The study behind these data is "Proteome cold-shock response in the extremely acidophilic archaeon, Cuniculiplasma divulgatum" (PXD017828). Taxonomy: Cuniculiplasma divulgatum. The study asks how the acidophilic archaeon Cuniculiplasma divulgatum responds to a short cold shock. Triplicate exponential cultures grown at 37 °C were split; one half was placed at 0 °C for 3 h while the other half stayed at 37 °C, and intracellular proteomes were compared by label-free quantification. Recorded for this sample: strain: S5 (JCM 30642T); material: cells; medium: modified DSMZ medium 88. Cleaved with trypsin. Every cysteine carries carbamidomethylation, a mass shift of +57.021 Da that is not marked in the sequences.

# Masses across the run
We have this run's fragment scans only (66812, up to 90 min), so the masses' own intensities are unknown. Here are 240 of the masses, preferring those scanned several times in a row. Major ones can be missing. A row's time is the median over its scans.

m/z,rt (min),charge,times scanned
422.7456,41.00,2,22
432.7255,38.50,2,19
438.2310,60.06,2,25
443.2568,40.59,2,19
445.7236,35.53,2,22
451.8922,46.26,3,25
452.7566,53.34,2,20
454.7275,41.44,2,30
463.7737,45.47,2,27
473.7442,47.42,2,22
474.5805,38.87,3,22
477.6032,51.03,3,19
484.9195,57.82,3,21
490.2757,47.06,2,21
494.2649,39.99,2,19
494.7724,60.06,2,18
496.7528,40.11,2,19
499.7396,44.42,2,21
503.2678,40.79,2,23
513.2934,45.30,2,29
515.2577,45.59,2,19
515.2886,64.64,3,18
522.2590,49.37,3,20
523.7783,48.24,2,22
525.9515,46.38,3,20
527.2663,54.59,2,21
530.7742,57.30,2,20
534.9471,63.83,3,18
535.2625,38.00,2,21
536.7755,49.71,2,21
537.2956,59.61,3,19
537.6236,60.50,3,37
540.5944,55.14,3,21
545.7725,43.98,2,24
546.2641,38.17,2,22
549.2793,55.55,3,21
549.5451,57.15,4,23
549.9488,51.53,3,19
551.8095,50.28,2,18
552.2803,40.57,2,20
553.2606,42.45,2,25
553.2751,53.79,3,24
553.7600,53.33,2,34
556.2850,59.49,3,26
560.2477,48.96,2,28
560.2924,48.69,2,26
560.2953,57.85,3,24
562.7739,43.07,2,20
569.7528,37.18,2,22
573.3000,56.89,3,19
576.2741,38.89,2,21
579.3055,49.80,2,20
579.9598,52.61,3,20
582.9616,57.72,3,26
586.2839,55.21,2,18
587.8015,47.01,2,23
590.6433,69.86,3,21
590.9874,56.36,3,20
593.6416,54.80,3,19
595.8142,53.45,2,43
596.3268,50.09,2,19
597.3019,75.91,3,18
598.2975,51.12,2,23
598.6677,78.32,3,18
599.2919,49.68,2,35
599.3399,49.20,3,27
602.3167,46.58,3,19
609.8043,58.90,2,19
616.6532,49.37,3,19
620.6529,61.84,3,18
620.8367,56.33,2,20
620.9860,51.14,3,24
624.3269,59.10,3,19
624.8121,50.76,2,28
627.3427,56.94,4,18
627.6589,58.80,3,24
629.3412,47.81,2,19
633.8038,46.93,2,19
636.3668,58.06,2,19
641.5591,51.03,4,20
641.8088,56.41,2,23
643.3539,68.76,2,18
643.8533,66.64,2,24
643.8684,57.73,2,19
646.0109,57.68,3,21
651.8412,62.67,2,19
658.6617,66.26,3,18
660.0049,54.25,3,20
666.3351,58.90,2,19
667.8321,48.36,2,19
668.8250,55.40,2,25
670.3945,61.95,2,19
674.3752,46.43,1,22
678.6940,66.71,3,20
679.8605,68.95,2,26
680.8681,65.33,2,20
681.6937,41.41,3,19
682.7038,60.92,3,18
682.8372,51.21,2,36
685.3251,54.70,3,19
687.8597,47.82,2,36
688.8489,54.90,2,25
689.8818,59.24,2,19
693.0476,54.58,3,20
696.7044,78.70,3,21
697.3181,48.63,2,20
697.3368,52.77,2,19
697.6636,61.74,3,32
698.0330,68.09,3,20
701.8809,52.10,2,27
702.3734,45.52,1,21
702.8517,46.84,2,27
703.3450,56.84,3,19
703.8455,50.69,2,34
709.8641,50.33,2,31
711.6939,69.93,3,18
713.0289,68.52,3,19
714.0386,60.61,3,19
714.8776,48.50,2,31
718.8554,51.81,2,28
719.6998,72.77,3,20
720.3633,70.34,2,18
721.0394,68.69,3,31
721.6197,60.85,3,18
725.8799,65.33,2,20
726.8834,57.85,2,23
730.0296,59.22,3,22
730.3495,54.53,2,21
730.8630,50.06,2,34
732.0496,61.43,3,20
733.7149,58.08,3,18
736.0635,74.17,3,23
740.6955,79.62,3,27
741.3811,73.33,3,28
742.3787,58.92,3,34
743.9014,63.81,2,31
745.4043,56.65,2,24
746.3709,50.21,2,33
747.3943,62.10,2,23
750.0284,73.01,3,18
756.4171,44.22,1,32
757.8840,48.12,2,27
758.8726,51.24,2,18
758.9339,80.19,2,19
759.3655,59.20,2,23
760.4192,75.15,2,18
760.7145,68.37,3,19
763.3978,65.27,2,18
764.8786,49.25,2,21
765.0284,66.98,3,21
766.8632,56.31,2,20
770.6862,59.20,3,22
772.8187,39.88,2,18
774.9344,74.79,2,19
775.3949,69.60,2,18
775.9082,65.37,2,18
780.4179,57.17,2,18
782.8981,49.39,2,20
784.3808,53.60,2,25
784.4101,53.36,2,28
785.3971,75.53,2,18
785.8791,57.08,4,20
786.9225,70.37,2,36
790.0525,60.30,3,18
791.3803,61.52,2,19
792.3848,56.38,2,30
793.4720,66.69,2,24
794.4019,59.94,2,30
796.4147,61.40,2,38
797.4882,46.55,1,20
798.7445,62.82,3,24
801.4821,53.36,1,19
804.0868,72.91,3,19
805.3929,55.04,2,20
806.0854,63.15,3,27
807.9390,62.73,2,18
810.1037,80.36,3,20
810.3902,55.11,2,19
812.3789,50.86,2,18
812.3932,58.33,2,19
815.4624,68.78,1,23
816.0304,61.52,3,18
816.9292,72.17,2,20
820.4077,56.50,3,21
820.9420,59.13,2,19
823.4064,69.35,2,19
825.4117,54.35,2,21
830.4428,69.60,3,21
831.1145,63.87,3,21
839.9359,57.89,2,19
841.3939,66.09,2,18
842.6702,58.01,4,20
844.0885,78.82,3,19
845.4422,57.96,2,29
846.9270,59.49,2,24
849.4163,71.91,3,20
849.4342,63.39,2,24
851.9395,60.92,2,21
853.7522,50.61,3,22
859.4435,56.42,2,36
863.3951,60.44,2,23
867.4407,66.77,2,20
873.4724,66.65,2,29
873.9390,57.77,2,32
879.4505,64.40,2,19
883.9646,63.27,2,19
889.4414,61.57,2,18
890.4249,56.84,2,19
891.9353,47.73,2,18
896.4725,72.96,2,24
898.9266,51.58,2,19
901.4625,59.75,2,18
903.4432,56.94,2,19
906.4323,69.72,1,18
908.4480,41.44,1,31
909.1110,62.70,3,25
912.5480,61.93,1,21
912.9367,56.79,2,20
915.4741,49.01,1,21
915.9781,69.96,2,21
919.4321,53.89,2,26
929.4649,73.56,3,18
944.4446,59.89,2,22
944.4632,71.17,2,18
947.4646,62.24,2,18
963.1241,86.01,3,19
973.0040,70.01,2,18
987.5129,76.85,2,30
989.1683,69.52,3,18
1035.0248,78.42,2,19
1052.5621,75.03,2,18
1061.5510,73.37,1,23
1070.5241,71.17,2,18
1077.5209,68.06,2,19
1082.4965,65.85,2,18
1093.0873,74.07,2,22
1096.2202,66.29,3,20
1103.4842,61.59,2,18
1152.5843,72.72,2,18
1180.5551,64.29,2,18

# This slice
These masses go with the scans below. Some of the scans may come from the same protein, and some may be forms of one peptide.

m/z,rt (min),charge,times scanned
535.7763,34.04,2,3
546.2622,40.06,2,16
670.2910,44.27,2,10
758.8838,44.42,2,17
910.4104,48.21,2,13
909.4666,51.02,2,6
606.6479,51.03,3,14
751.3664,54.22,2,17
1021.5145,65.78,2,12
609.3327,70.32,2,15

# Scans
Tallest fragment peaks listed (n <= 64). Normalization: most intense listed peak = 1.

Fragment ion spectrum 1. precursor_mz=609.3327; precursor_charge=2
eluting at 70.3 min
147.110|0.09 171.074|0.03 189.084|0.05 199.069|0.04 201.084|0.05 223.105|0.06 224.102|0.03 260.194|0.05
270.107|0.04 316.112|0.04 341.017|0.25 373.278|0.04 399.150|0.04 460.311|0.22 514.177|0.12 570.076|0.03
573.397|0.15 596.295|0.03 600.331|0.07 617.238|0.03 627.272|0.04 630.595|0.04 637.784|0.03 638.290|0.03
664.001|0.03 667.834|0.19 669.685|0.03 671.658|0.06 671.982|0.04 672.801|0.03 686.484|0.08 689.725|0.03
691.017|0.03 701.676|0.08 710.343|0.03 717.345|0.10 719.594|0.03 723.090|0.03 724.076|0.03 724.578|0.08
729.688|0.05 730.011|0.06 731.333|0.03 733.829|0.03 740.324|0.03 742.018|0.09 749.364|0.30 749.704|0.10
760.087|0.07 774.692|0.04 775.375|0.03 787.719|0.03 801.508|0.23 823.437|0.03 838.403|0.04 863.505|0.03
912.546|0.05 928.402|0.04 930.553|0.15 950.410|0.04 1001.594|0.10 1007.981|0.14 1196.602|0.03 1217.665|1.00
Assigned peaks: 1217.665 -> parent+ | 801.508 -> y7+ | 460.311 -> y4+ | 573.397 -> y5+ | 930.553 -> y8+ | 514.177 -> b5-H2O+ | 1001.594 -> y9+ | 147.110 -> y1+ | 686.484 -> y6+ | 600.331 -> parent-H2O++ | 260.194 -> y2+ | 912.546 -> y8-H2O+ | 189.084 -> a2+ | 316.112 -> AED internal | 399.150 -> b4-H2O+ | 199.069 -> b2-H2O+ | 270.107 -> b3-H2O+ | 627.272 -> b6-H2O+ | 373.278 -> y3+
Suggested sequence: ESAEDLLSLIK (confidence 0.99)

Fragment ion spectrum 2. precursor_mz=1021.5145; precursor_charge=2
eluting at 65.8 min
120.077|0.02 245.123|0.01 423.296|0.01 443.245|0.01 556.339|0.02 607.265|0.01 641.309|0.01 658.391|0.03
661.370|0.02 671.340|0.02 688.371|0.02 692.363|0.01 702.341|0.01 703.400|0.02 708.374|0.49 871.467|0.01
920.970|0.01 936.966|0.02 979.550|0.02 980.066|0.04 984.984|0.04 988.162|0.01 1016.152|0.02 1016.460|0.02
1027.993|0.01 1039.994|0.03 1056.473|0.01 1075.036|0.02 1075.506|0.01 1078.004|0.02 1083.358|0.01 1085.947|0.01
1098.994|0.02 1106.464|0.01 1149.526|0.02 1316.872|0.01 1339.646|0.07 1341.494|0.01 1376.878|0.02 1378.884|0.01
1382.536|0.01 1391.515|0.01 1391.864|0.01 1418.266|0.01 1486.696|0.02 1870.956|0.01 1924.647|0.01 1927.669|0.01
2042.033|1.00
Assigned peaks: 2042.033 -> parent+ | 1339.646 -> y13+ | 703.400 -> b6+ | 556.339 -> b5+ | 1486.696 -> y14+ | 443.245 -> b4+
Suggested sequence: LSEIIFPATNVTSCTFGGK (confidence 0.60)

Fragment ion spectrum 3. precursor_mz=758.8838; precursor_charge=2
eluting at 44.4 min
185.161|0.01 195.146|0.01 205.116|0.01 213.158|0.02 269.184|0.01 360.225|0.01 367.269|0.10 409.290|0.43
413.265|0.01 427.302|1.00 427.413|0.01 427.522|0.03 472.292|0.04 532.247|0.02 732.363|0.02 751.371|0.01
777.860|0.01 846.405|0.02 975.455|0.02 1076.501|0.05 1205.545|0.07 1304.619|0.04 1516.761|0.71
Assigned peaks: 1516.761 -> parent+ | 1205.545 -> y10+ | 1076.501 -> y9+ | 1304.619 -> y11+ | 213.158 -> b2+ | 975.455 -> y8+ | 532.247 -> y4+ | 732.363 -> y6+ | 846.405 -> y7+ | 185.161 -> a2+ | 195.146 -> b2-H2O+
Suggested sequence: VLVETENSLENNR (confidence 0.90)

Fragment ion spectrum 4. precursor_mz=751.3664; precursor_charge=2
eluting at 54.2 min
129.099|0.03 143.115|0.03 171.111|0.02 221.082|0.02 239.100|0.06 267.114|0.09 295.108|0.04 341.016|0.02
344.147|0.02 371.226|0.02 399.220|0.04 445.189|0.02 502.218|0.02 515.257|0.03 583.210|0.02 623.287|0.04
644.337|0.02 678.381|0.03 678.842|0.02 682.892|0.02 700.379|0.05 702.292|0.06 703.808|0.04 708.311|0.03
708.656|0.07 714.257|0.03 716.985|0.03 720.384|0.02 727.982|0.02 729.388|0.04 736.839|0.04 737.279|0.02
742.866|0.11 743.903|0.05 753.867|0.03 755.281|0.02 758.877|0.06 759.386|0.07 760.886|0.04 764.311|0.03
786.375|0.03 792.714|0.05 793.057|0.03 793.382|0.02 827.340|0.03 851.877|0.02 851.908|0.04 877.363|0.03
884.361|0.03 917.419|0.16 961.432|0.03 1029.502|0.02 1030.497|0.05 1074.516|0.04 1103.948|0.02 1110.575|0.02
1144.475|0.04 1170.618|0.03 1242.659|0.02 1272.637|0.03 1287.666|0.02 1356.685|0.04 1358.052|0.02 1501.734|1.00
Assigned peaks: 1501.734 -> parent+ | 917.419 -> y8+ | 742.866 -> parent-NH3++ | 1030.497 -> y9+ | 1272.637 -> y11+
Suggested sequence: QTEILGEGPTWDR (confidence 0.90)

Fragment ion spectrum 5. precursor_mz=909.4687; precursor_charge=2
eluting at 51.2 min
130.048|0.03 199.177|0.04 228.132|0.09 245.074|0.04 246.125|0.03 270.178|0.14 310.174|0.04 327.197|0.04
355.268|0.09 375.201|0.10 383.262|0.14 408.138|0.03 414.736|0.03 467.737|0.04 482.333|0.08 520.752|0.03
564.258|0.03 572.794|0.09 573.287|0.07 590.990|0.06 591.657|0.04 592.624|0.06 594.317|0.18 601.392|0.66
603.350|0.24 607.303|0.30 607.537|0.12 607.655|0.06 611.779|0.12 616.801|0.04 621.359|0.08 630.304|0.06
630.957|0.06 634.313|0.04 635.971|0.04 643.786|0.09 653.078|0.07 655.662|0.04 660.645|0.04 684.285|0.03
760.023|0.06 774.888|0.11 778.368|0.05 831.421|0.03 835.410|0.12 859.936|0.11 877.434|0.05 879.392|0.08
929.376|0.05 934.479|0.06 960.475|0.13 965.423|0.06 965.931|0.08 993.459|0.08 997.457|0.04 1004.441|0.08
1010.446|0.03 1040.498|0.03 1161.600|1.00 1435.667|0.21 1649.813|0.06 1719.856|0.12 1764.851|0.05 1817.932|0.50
Assigned peaks: 1817.932 -> parent+ | 1435.667 -> y12+ | 383.262 -> b4+ | 270.178 -> b3+ | 859.936 -> y15++ | 774.888 -> y13++ | 355.268 -> a4+ | 993.459 -> y8+ | 310.174 -> y2+ | 616.801 -> y10-H2O++ | 831.421 -> y14++
Suggested sequence: VGLINAEKPENLDDYK (confidence 0.90)

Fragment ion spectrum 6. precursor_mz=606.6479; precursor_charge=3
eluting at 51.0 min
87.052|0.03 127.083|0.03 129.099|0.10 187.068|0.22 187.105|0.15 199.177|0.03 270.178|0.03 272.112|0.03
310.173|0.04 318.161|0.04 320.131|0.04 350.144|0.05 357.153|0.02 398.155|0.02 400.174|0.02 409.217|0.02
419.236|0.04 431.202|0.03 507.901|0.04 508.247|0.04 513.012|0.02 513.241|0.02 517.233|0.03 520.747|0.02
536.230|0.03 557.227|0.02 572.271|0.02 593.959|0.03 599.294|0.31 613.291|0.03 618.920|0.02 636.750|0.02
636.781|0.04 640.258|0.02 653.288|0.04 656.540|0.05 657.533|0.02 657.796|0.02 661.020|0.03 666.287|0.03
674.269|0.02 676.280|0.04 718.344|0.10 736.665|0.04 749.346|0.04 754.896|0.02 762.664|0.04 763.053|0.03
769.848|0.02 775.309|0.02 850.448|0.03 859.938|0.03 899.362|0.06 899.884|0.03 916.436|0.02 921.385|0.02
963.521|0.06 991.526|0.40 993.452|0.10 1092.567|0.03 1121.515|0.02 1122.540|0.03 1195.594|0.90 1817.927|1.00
The same neutral mass as scan 5, in a different charge state and at about the same time. The peaks in common include scan 5's b3+, y2+, y8+ and y15++.
Assigned peaks: 1817.927 -> parent+ | 993.452 -> y8+ | 718.344 -> y12++ | 749.346 -> y6-H2O+ | 318.161 -> y5-H2O++ | 310.173 -> y2+ | 859.938 -> y15++ | 270.178 -> b3+ | 754.896 -> b14++
Suggested sequence: VGLINAEKPENLDDYK (confidence 0.90)

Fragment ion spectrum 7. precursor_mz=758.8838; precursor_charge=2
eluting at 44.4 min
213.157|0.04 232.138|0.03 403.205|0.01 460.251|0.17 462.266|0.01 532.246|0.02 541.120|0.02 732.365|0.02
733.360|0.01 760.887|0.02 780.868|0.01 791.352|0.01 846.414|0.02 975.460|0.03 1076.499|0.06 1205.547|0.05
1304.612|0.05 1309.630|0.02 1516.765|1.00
The same precursor as scan 3 and at about the same time. Shared peaks include that scan's b2+, y4+, y6+, y7+, y8+, y9+, y10+ and y11+.
Assigned peaks: 1516.765 -> parent+ | 1076.499 -> y9+ | 1304.612 -> y11+ | 1205.547 -> y10+ | 213.157 -> b2+ | 975.460 -> y8+ | 846.414 -> y7+ | 532.246 -> y4+ | 732.365 -> y6+ | 403.205 -> y3+
Suggested sequence: VLVETENSLENNR (confidence 0.99)

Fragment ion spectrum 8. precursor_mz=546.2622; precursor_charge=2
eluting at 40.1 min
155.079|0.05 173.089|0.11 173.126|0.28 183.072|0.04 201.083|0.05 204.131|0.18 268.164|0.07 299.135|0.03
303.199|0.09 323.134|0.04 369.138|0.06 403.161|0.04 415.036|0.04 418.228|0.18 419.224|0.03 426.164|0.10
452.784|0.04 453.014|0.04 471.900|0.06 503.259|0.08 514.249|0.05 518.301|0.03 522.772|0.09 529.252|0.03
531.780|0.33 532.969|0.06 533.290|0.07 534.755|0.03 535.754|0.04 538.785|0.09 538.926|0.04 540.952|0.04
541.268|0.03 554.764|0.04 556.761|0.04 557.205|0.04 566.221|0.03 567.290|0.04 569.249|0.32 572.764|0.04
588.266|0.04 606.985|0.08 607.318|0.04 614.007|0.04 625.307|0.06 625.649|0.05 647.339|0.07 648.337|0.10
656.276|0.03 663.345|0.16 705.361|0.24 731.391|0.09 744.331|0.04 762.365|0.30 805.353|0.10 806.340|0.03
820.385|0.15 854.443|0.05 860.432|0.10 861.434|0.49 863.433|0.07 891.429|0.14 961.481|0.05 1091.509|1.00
Assigned peaks: 705.361 -> y7+ | 204.131 -> y2+ | 418.228 -> y4+ | 820.385 -> y8+ | 891.429 -> y9+ | 173.089 -> a2+ | 426.164 -> b5-H2O+ | 648.337 -> y6+ | 303.199 -> y3+ | 369.138 -> b4-H2O+ | 201.083 -> b2+ | 557.205 -> b6-H2O+ | 403.161 -> DGMV internal | 656.276 -> b7-H2O+
Suggested sequence: EAADGMVDVGK (confidence 0.90)

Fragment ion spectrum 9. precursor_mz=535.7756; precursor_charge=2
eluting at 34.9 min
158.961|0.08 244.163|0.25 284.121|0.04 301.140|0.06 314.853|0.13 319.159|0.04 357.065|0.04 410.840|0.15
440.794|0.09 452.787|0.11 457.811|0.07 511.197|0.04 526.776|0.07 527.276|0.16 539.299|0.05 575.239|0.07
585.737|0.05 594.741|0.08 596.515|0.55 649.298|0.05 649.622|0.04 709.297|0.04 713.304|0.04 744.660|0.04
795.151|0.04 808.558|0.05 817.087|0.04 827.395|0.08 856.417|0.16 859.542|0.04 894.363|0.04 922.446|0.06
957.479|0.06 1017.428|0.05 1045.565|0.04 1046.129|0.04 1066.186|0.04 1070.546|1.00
Assigned peaks: 1070.546 -> parent+ | 244.163 -> y2+ | 856.417 -> y8+ | 527.276 -> y5+ | 827.395 -> b8+ | 526.776 -> parent-H2O++ | 957.479 -> y9+
Suggested sequence: LTSNQPADPK (confidence 0.90)

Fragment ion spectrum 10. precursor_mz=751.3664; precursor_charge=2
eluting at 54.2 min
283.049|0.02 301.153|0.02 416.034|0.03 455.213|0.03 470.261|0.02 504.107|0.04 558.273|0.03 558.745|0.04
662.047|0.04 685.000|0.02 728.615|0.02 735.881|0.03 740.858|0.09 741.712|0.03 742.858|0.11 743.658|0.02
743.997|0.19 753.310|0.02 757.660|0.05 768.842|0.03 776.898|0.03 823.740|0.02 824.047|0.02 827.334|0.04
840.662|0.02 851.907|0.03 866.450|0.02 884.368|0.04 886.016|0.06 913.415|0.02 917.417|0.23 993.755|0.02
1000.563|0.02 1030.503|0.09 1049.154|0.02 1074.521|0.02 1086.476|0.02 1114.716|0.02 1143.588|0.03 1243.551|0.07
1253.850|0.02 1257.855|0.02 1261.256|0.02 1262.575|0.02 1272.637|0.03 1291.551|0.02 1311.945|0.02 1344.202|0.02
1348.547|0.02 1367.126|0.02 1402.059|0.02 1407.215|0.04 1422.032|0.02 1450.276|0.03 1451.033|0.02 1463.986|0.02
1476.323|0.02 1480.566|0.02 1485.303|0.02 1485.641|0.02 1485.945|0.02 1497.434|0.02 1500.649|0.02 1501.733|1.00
Same precursor as scan 4 and at about the same time. Shared peaks include that scan's y8+, y9+ and y11+.
Assigned peaks: 1501.733 -> parent+ | 917.417 -> y8+ | 742.858 -> parent-NH3++ | 1030.503 -> y9+ | 1272.637 -> y11+ | 455.213 -> b4-NH3+ | 1143.588 -> y10+
Suggested sequence: QTEILGEGPTWDR (confidence 0.90)

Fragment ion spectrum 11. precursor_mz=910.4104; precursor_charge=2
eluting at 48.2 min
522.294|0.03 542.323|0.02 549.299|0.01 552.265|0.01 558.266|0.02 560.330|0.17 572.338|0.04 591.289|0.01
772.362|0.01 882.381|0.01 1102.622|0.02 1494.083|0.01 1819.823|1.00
Assigned peaks: 1819.823 -> parent+ | 558.266 -> y5+ | 772.362 -> y7+
Suggested sequence: TGVTADCTELDVDPNGR (confidence 0.60)

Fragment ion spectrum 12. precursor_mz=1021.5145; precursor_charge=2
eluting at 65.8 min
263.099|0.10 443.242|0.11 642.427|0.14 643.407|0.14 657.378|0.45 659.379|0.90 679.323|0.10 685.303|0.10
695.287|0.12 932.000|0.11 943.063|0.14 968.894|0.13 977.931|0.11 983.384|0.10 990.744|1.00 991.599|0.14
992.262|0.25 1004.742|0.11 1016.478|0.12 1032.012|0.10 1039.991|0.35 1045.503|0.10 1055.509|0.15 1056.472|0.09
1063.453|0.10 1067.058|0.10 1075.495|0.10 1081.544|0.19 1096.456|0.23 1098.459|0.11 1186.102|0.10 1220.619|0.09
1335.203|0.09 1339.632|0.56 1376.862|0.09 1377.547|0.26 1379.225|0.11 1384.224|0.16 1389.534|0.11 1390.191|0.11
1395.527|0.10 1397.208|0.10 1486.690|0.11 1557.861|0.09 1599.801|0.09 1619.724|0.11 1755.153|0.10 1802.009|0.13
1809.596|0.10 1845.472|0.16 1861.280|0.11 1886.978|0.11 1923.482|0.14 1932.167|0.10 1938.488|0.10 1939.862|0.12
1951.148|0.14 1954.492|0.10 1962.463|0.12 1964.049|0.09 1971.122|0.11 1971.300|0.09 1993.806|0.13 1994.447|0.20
Assigned peaks: 1339.632 -> y13+ | 443.242 -> b4+ | 1486.690 -> y14+ | 1599.801 -> y15+
Suggested sequence: LSEIIFPATNVTSCTFGGK (confidence 0.60)

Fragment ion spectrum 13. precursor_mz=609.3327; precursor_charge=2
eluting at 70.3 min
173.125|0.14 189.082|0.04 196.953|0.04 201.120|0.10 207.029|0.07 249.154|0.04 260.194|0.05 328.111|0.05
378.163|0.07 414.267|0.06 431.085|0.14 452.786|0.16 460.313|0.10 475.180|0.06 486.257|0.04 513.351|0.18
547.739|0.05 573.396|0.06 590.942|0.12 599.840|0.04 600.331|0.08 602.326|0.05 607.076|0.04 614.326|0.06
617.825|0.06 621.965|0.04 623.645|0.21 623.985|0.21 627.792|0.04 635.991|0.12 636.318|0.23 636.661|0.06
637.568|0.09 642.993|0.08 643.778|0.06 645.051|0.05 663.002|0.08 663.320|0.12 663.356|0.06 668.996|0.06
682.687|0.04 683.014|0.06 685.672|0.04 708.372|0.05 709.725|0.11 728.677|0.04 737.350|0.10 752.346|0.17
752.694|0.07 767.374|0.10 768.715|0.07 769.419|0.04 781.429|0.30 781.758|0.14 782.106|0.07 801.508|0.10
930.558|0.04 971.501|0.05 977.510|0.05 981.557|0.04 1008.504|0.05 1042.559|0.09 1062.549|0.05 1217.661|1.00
The same precursor as scan 1 and at about the same time. Shared peaks include that scan's y2+, y4+, y5+, y7+ and y8+.
Assigned peaks: 1217.661 -> parent+ | 460.313 -> y4+ | 801.508 -> y7+ | 600.331 -> parent-H2O++ | 573.396 -> y5+ | 260.194 -> y2+ | 930.558 -> y8+
Suggested sequence: ESAEDLLSLIK (confidence 0.90)

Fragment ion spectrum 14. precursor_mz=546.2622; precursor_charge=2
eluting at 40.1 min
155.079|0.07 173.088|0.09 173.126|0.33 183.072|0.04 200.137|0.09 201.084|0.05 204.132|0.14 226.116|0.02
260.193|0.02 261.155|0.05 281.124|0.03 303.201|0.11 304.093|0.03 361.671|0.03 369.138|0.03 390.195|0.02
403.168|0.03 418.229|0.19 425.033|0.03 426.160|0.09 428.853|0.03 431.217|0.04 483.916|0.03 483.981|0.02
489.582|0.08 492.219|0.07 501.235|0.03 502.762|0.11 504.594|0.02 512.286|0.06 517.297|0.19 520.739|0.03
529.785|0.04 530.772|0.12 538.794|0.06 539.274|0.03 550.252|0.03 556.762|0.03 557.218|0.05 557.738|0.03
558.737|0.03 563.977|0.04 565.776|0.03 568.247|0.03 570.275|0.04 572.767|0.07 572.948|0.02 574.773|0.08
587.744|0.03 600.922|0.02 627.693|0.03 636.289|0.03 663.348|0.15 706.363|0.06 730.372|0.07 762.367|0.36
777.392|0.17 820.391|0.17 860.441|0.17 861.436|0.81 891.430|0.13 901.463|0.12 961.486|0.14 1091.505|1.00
The same precursor as scan 8 and at about the same time. Recurring here: that scan's b2+, y2+, y3+, y4+, y8+ and y9+.
Assigned peaks: 1091.505 -> parent+ | 418.229 -> y4+ | 517.297 -> y5+ | 820.391 -> y8+ | 204.132 -> y2+ | 891.430 -> y9+ | 303.201 -> y3+ | 426.160 -> b5-H2O+ | 201.084 -> b2+ | 369.138 -> b4-H2O+
Suggested sequence: EAADGMVDVGK (confidence 0.90)

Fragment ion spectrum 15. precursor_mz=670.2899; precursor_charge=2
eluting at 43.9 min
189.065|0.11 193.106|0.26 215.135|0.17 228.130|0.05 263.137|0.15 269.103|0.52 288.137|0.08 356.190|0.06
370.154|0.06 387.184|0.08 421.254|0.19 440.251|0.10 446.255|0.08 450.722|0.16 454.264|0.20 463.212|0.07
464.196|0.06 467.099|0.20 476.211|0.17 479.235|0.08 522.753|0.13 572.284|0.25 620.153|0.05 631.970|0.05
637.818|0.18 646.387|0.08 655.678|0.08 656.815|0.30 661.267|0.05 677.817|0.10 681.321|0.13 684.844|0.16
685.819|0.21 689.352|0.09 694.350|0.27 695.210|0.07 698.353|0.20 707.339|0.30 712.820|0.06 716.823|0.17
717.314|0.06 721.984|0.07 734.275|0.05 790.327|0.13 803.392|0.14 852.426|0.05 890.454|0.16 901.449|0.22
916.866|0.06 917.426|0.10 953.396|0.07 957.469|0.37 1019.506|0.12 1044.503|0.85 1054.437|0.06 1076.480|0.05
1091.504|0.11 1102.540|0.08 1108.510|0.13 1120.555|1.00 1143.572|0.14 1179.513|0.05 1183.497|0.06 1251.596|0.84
Assigned peaks: 790.327 -> y6+ | 387.184 -> b4+ | 953.396 -> y7+ | 1054.437 -> y8+ | 464.196 -> y4+ | 1183.497 -> y9+
Suggested sequence: GVETYYYDDSK (confidence 0.90)

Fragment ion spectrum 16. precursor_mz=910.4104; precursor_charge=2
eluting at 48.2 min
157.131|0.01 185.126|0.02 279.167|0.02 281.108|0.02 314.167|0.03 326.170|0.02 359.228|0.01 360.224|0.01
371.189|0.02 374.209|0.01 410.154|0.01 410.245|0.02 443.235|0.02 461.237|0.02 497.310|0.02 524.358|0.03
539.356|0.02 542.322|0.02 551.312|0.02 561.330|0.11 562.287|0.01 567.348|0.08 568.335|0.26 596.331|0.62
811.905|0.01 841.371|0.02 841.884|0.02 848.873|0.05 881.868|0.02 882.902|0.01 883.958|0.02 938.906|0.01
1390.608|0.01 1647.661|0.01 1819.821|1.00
Assigned peaks: 1819.821 -> parent+ | 443.235 -> y4+ | 1390.608 -> y12+
Suggested sequence: TGVTADCTELDVDPNGR (confidence 0.60)

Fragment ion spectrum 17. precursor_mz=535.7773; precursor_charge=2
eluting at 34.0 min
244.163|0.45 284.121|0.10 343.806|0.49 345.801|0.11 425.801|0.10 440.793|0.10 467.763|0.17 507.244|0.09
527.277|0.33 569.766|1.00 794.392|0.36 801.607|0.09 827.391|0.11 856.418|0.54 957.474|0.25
Same precursor as scan 9. Shared peaks include scan 9's b8+, y2+, y5+, y8+ and y9+.
Assigned peaks: 856.418 -> y8+ | 244.163 -> y2+ | 527.277 -> y5+ | 957.474 -> y9+ | 827.391 -> b8+
Suggested sequence: LTSNQPADPK (confidence 0.90)

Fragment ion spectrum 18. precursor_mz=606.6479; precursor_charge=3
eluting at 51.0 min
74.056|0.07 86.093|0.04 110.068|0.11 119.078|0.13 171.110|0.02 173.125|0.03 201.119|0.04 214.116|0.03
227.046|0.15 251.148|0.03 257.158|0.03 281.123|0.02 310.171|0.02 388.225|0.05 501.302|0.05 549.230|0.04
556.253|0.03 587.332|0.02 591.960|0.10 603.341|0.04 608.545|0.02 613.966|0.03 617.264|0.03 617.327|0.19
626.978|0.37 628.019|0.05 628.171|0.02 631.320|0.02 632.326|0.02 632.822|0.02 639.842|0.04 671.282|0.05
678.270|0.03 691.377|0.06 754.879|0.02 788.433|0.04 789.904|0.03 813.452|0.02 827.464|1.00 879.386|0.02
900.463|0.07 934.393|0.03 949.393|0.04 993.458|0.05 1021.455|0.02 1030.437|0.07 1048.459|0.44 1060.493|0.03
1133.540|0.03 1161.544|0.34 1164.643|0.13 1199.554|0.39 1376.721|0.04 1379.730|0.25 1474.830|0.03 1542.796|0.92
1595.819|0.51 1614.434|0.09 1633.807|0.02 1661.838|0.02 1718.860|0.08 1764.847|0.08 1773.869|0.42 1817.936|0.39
Same precursor as scan 6 and at about the same time. Shared peaks include scan 6's b14++, y2+ and y8+.
Assigned peaks: 1817.936 -> parent+ | 1718.860 -> y15+ | 993.458 -> y8+ | 1376.721 -> b13-NH3+ | 754.879 -> b14++ | 879.386 -> y7-NH3+ | 1661.838 -> y14+ | 310.171 -> y2+
Suggested sequence: VGLINAEKPENLDDYK (confidence 0.90)

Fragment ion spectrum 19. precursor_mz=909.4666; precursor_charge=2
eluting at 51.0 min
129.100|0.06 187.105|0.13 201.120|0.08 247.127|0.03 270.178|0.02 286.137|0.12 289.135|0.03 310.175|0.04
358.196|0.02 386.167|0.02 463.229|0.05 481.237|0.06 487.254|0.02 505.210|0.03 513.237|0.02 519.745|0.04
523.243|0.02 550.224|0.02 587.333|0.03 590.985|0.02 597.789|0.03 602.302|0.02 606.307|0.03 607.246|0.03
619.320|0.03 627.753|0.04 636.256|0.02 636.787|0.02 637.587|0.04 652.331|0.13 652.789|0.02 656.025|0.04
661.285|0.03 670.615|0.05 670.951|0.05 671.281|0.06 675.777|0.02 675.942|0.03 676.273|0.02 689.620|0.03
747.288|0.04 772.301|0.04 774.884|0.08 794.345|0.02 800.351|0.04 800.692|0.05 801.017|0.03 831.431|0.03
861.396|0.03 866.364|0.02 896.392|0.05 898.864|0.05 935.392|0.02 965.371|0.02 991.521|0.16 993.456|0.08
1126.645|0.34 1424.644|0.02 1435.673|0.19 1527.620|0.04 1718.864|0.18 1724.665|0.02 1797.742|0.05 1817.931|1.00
The same neutral mass as scan 6, in a different charge state and at about the same time. Shared peaks include that scan's b3+, y2+ and y8+.
Assigned peaks: 1817.931 -> parent+ | 1435.673 -> y12+ | 1718.864 -> y15+ | 993.456 -> y8+ | 774.884 -> y13++ | 129.100 -> a2+ | 896.392 -> y7+ | 310.175 -> y2+ | 831.431 -> y14++ | 270.178 -> b3+
Suggested sequence: VGLINAEKPENLDDYK (confidence 0.90)

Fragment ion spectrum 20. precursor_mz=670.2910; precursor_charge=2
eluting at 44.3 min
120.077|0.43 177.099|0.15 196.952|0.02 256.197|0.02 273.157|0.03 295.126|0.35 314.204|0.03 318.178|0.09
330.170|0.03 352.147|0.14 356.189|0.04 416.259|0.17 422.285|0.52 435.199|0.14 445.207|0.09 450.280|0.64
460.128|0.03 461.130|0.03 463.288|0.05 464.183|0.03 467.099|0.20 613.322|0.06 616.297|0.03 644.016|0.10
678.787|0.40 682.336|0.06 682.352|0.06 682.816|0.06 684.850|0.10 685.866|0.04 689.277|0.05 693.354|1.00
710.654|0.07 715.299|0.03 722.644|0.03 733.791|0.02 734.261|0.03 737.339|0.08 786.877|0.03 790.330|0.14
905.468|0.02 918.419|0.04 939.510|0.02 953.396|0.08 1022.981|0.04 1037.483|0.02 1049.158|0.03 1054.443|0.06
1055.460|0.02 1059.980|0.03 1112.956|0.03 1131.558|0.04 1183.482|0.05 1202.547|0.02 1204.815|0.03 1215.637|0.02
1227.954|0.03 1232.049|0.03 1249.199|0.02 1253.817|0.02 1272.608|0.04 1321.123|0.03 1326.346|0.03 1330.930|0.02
Same precursor as scan 15 and at about the same time. The peaks in common include that scan's y6+, y7+, y8+ and y9+.
Assigned peaks: 790.330 -> y6+ | 953.396 -> y7+ | 1054.443 -> y8+ | 1183.482 -> y9+
Suggested sequence: GVETYYYDDSK (confidence 0.90)

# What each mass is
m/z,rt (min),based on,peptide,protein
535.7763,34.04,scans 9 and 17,LTSNQPADPK,Gluconolactonase (A0A1N5SA42)
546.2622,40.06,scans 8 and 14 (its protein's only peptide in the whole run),EAADGMVDVGK,Uncharacterized protein (A0A1N5TQ05) (rests on one peptide)
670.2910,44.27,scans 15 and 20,GVETYYYDDSK,Gluconolactonase (A0A1N5SA42)
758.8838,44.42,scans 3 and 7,VLVETENSLENNR,Gluconolactonase (A0A1N5SA42)
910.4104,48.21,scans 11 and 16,TGVTADCTELDVDPNGR (uncertain),"Electron transfer flavoprotein subunit alpha (A0A1R4A8Y2), if the peptide is right"
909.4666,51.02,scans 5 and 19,VGLINAEKPENLDDYK,Electron transfer flavoprotein subunit alpha (A0A1R4A8Y2)
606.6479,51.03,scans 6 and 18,VGLINAEKPENLDDYK,Electron transfer flavoprotein subunit alpha (A0A1R4A8Y2)
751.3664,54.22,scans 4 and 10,QTEILGEGPTWDR,Gluconolactonase (A0A1N5SA42)
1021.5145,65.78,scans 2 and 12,LSEIIFPATNVTSCTFGGK (uncertain),"Gluconolactonase (A0A1N5SA42), if the peptide is right"
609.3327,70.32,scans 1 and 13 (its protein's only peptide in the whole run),ESAEDLLSLIK,Uncharacterized protein (A0A1N5TQ05) (rests on one peptide)

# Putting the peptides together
- Scans 1, 8, 13 and 14: 2 peptides of Uncharacterized protein (CPM_0624, A0A1N5TQ05). These scans cover residues 26-47 of its 66 residues.
- Scans 3, 4, 7, 9, 10, 15, 17 and 20: 4 peptides of Gluconolactonase (CPM_0109, A0A1N5SA42). These scans cover residues 10-22, 87-99, 257-266 and 281-291 of its 294 residues. Scans 2 and 12 may belong here too.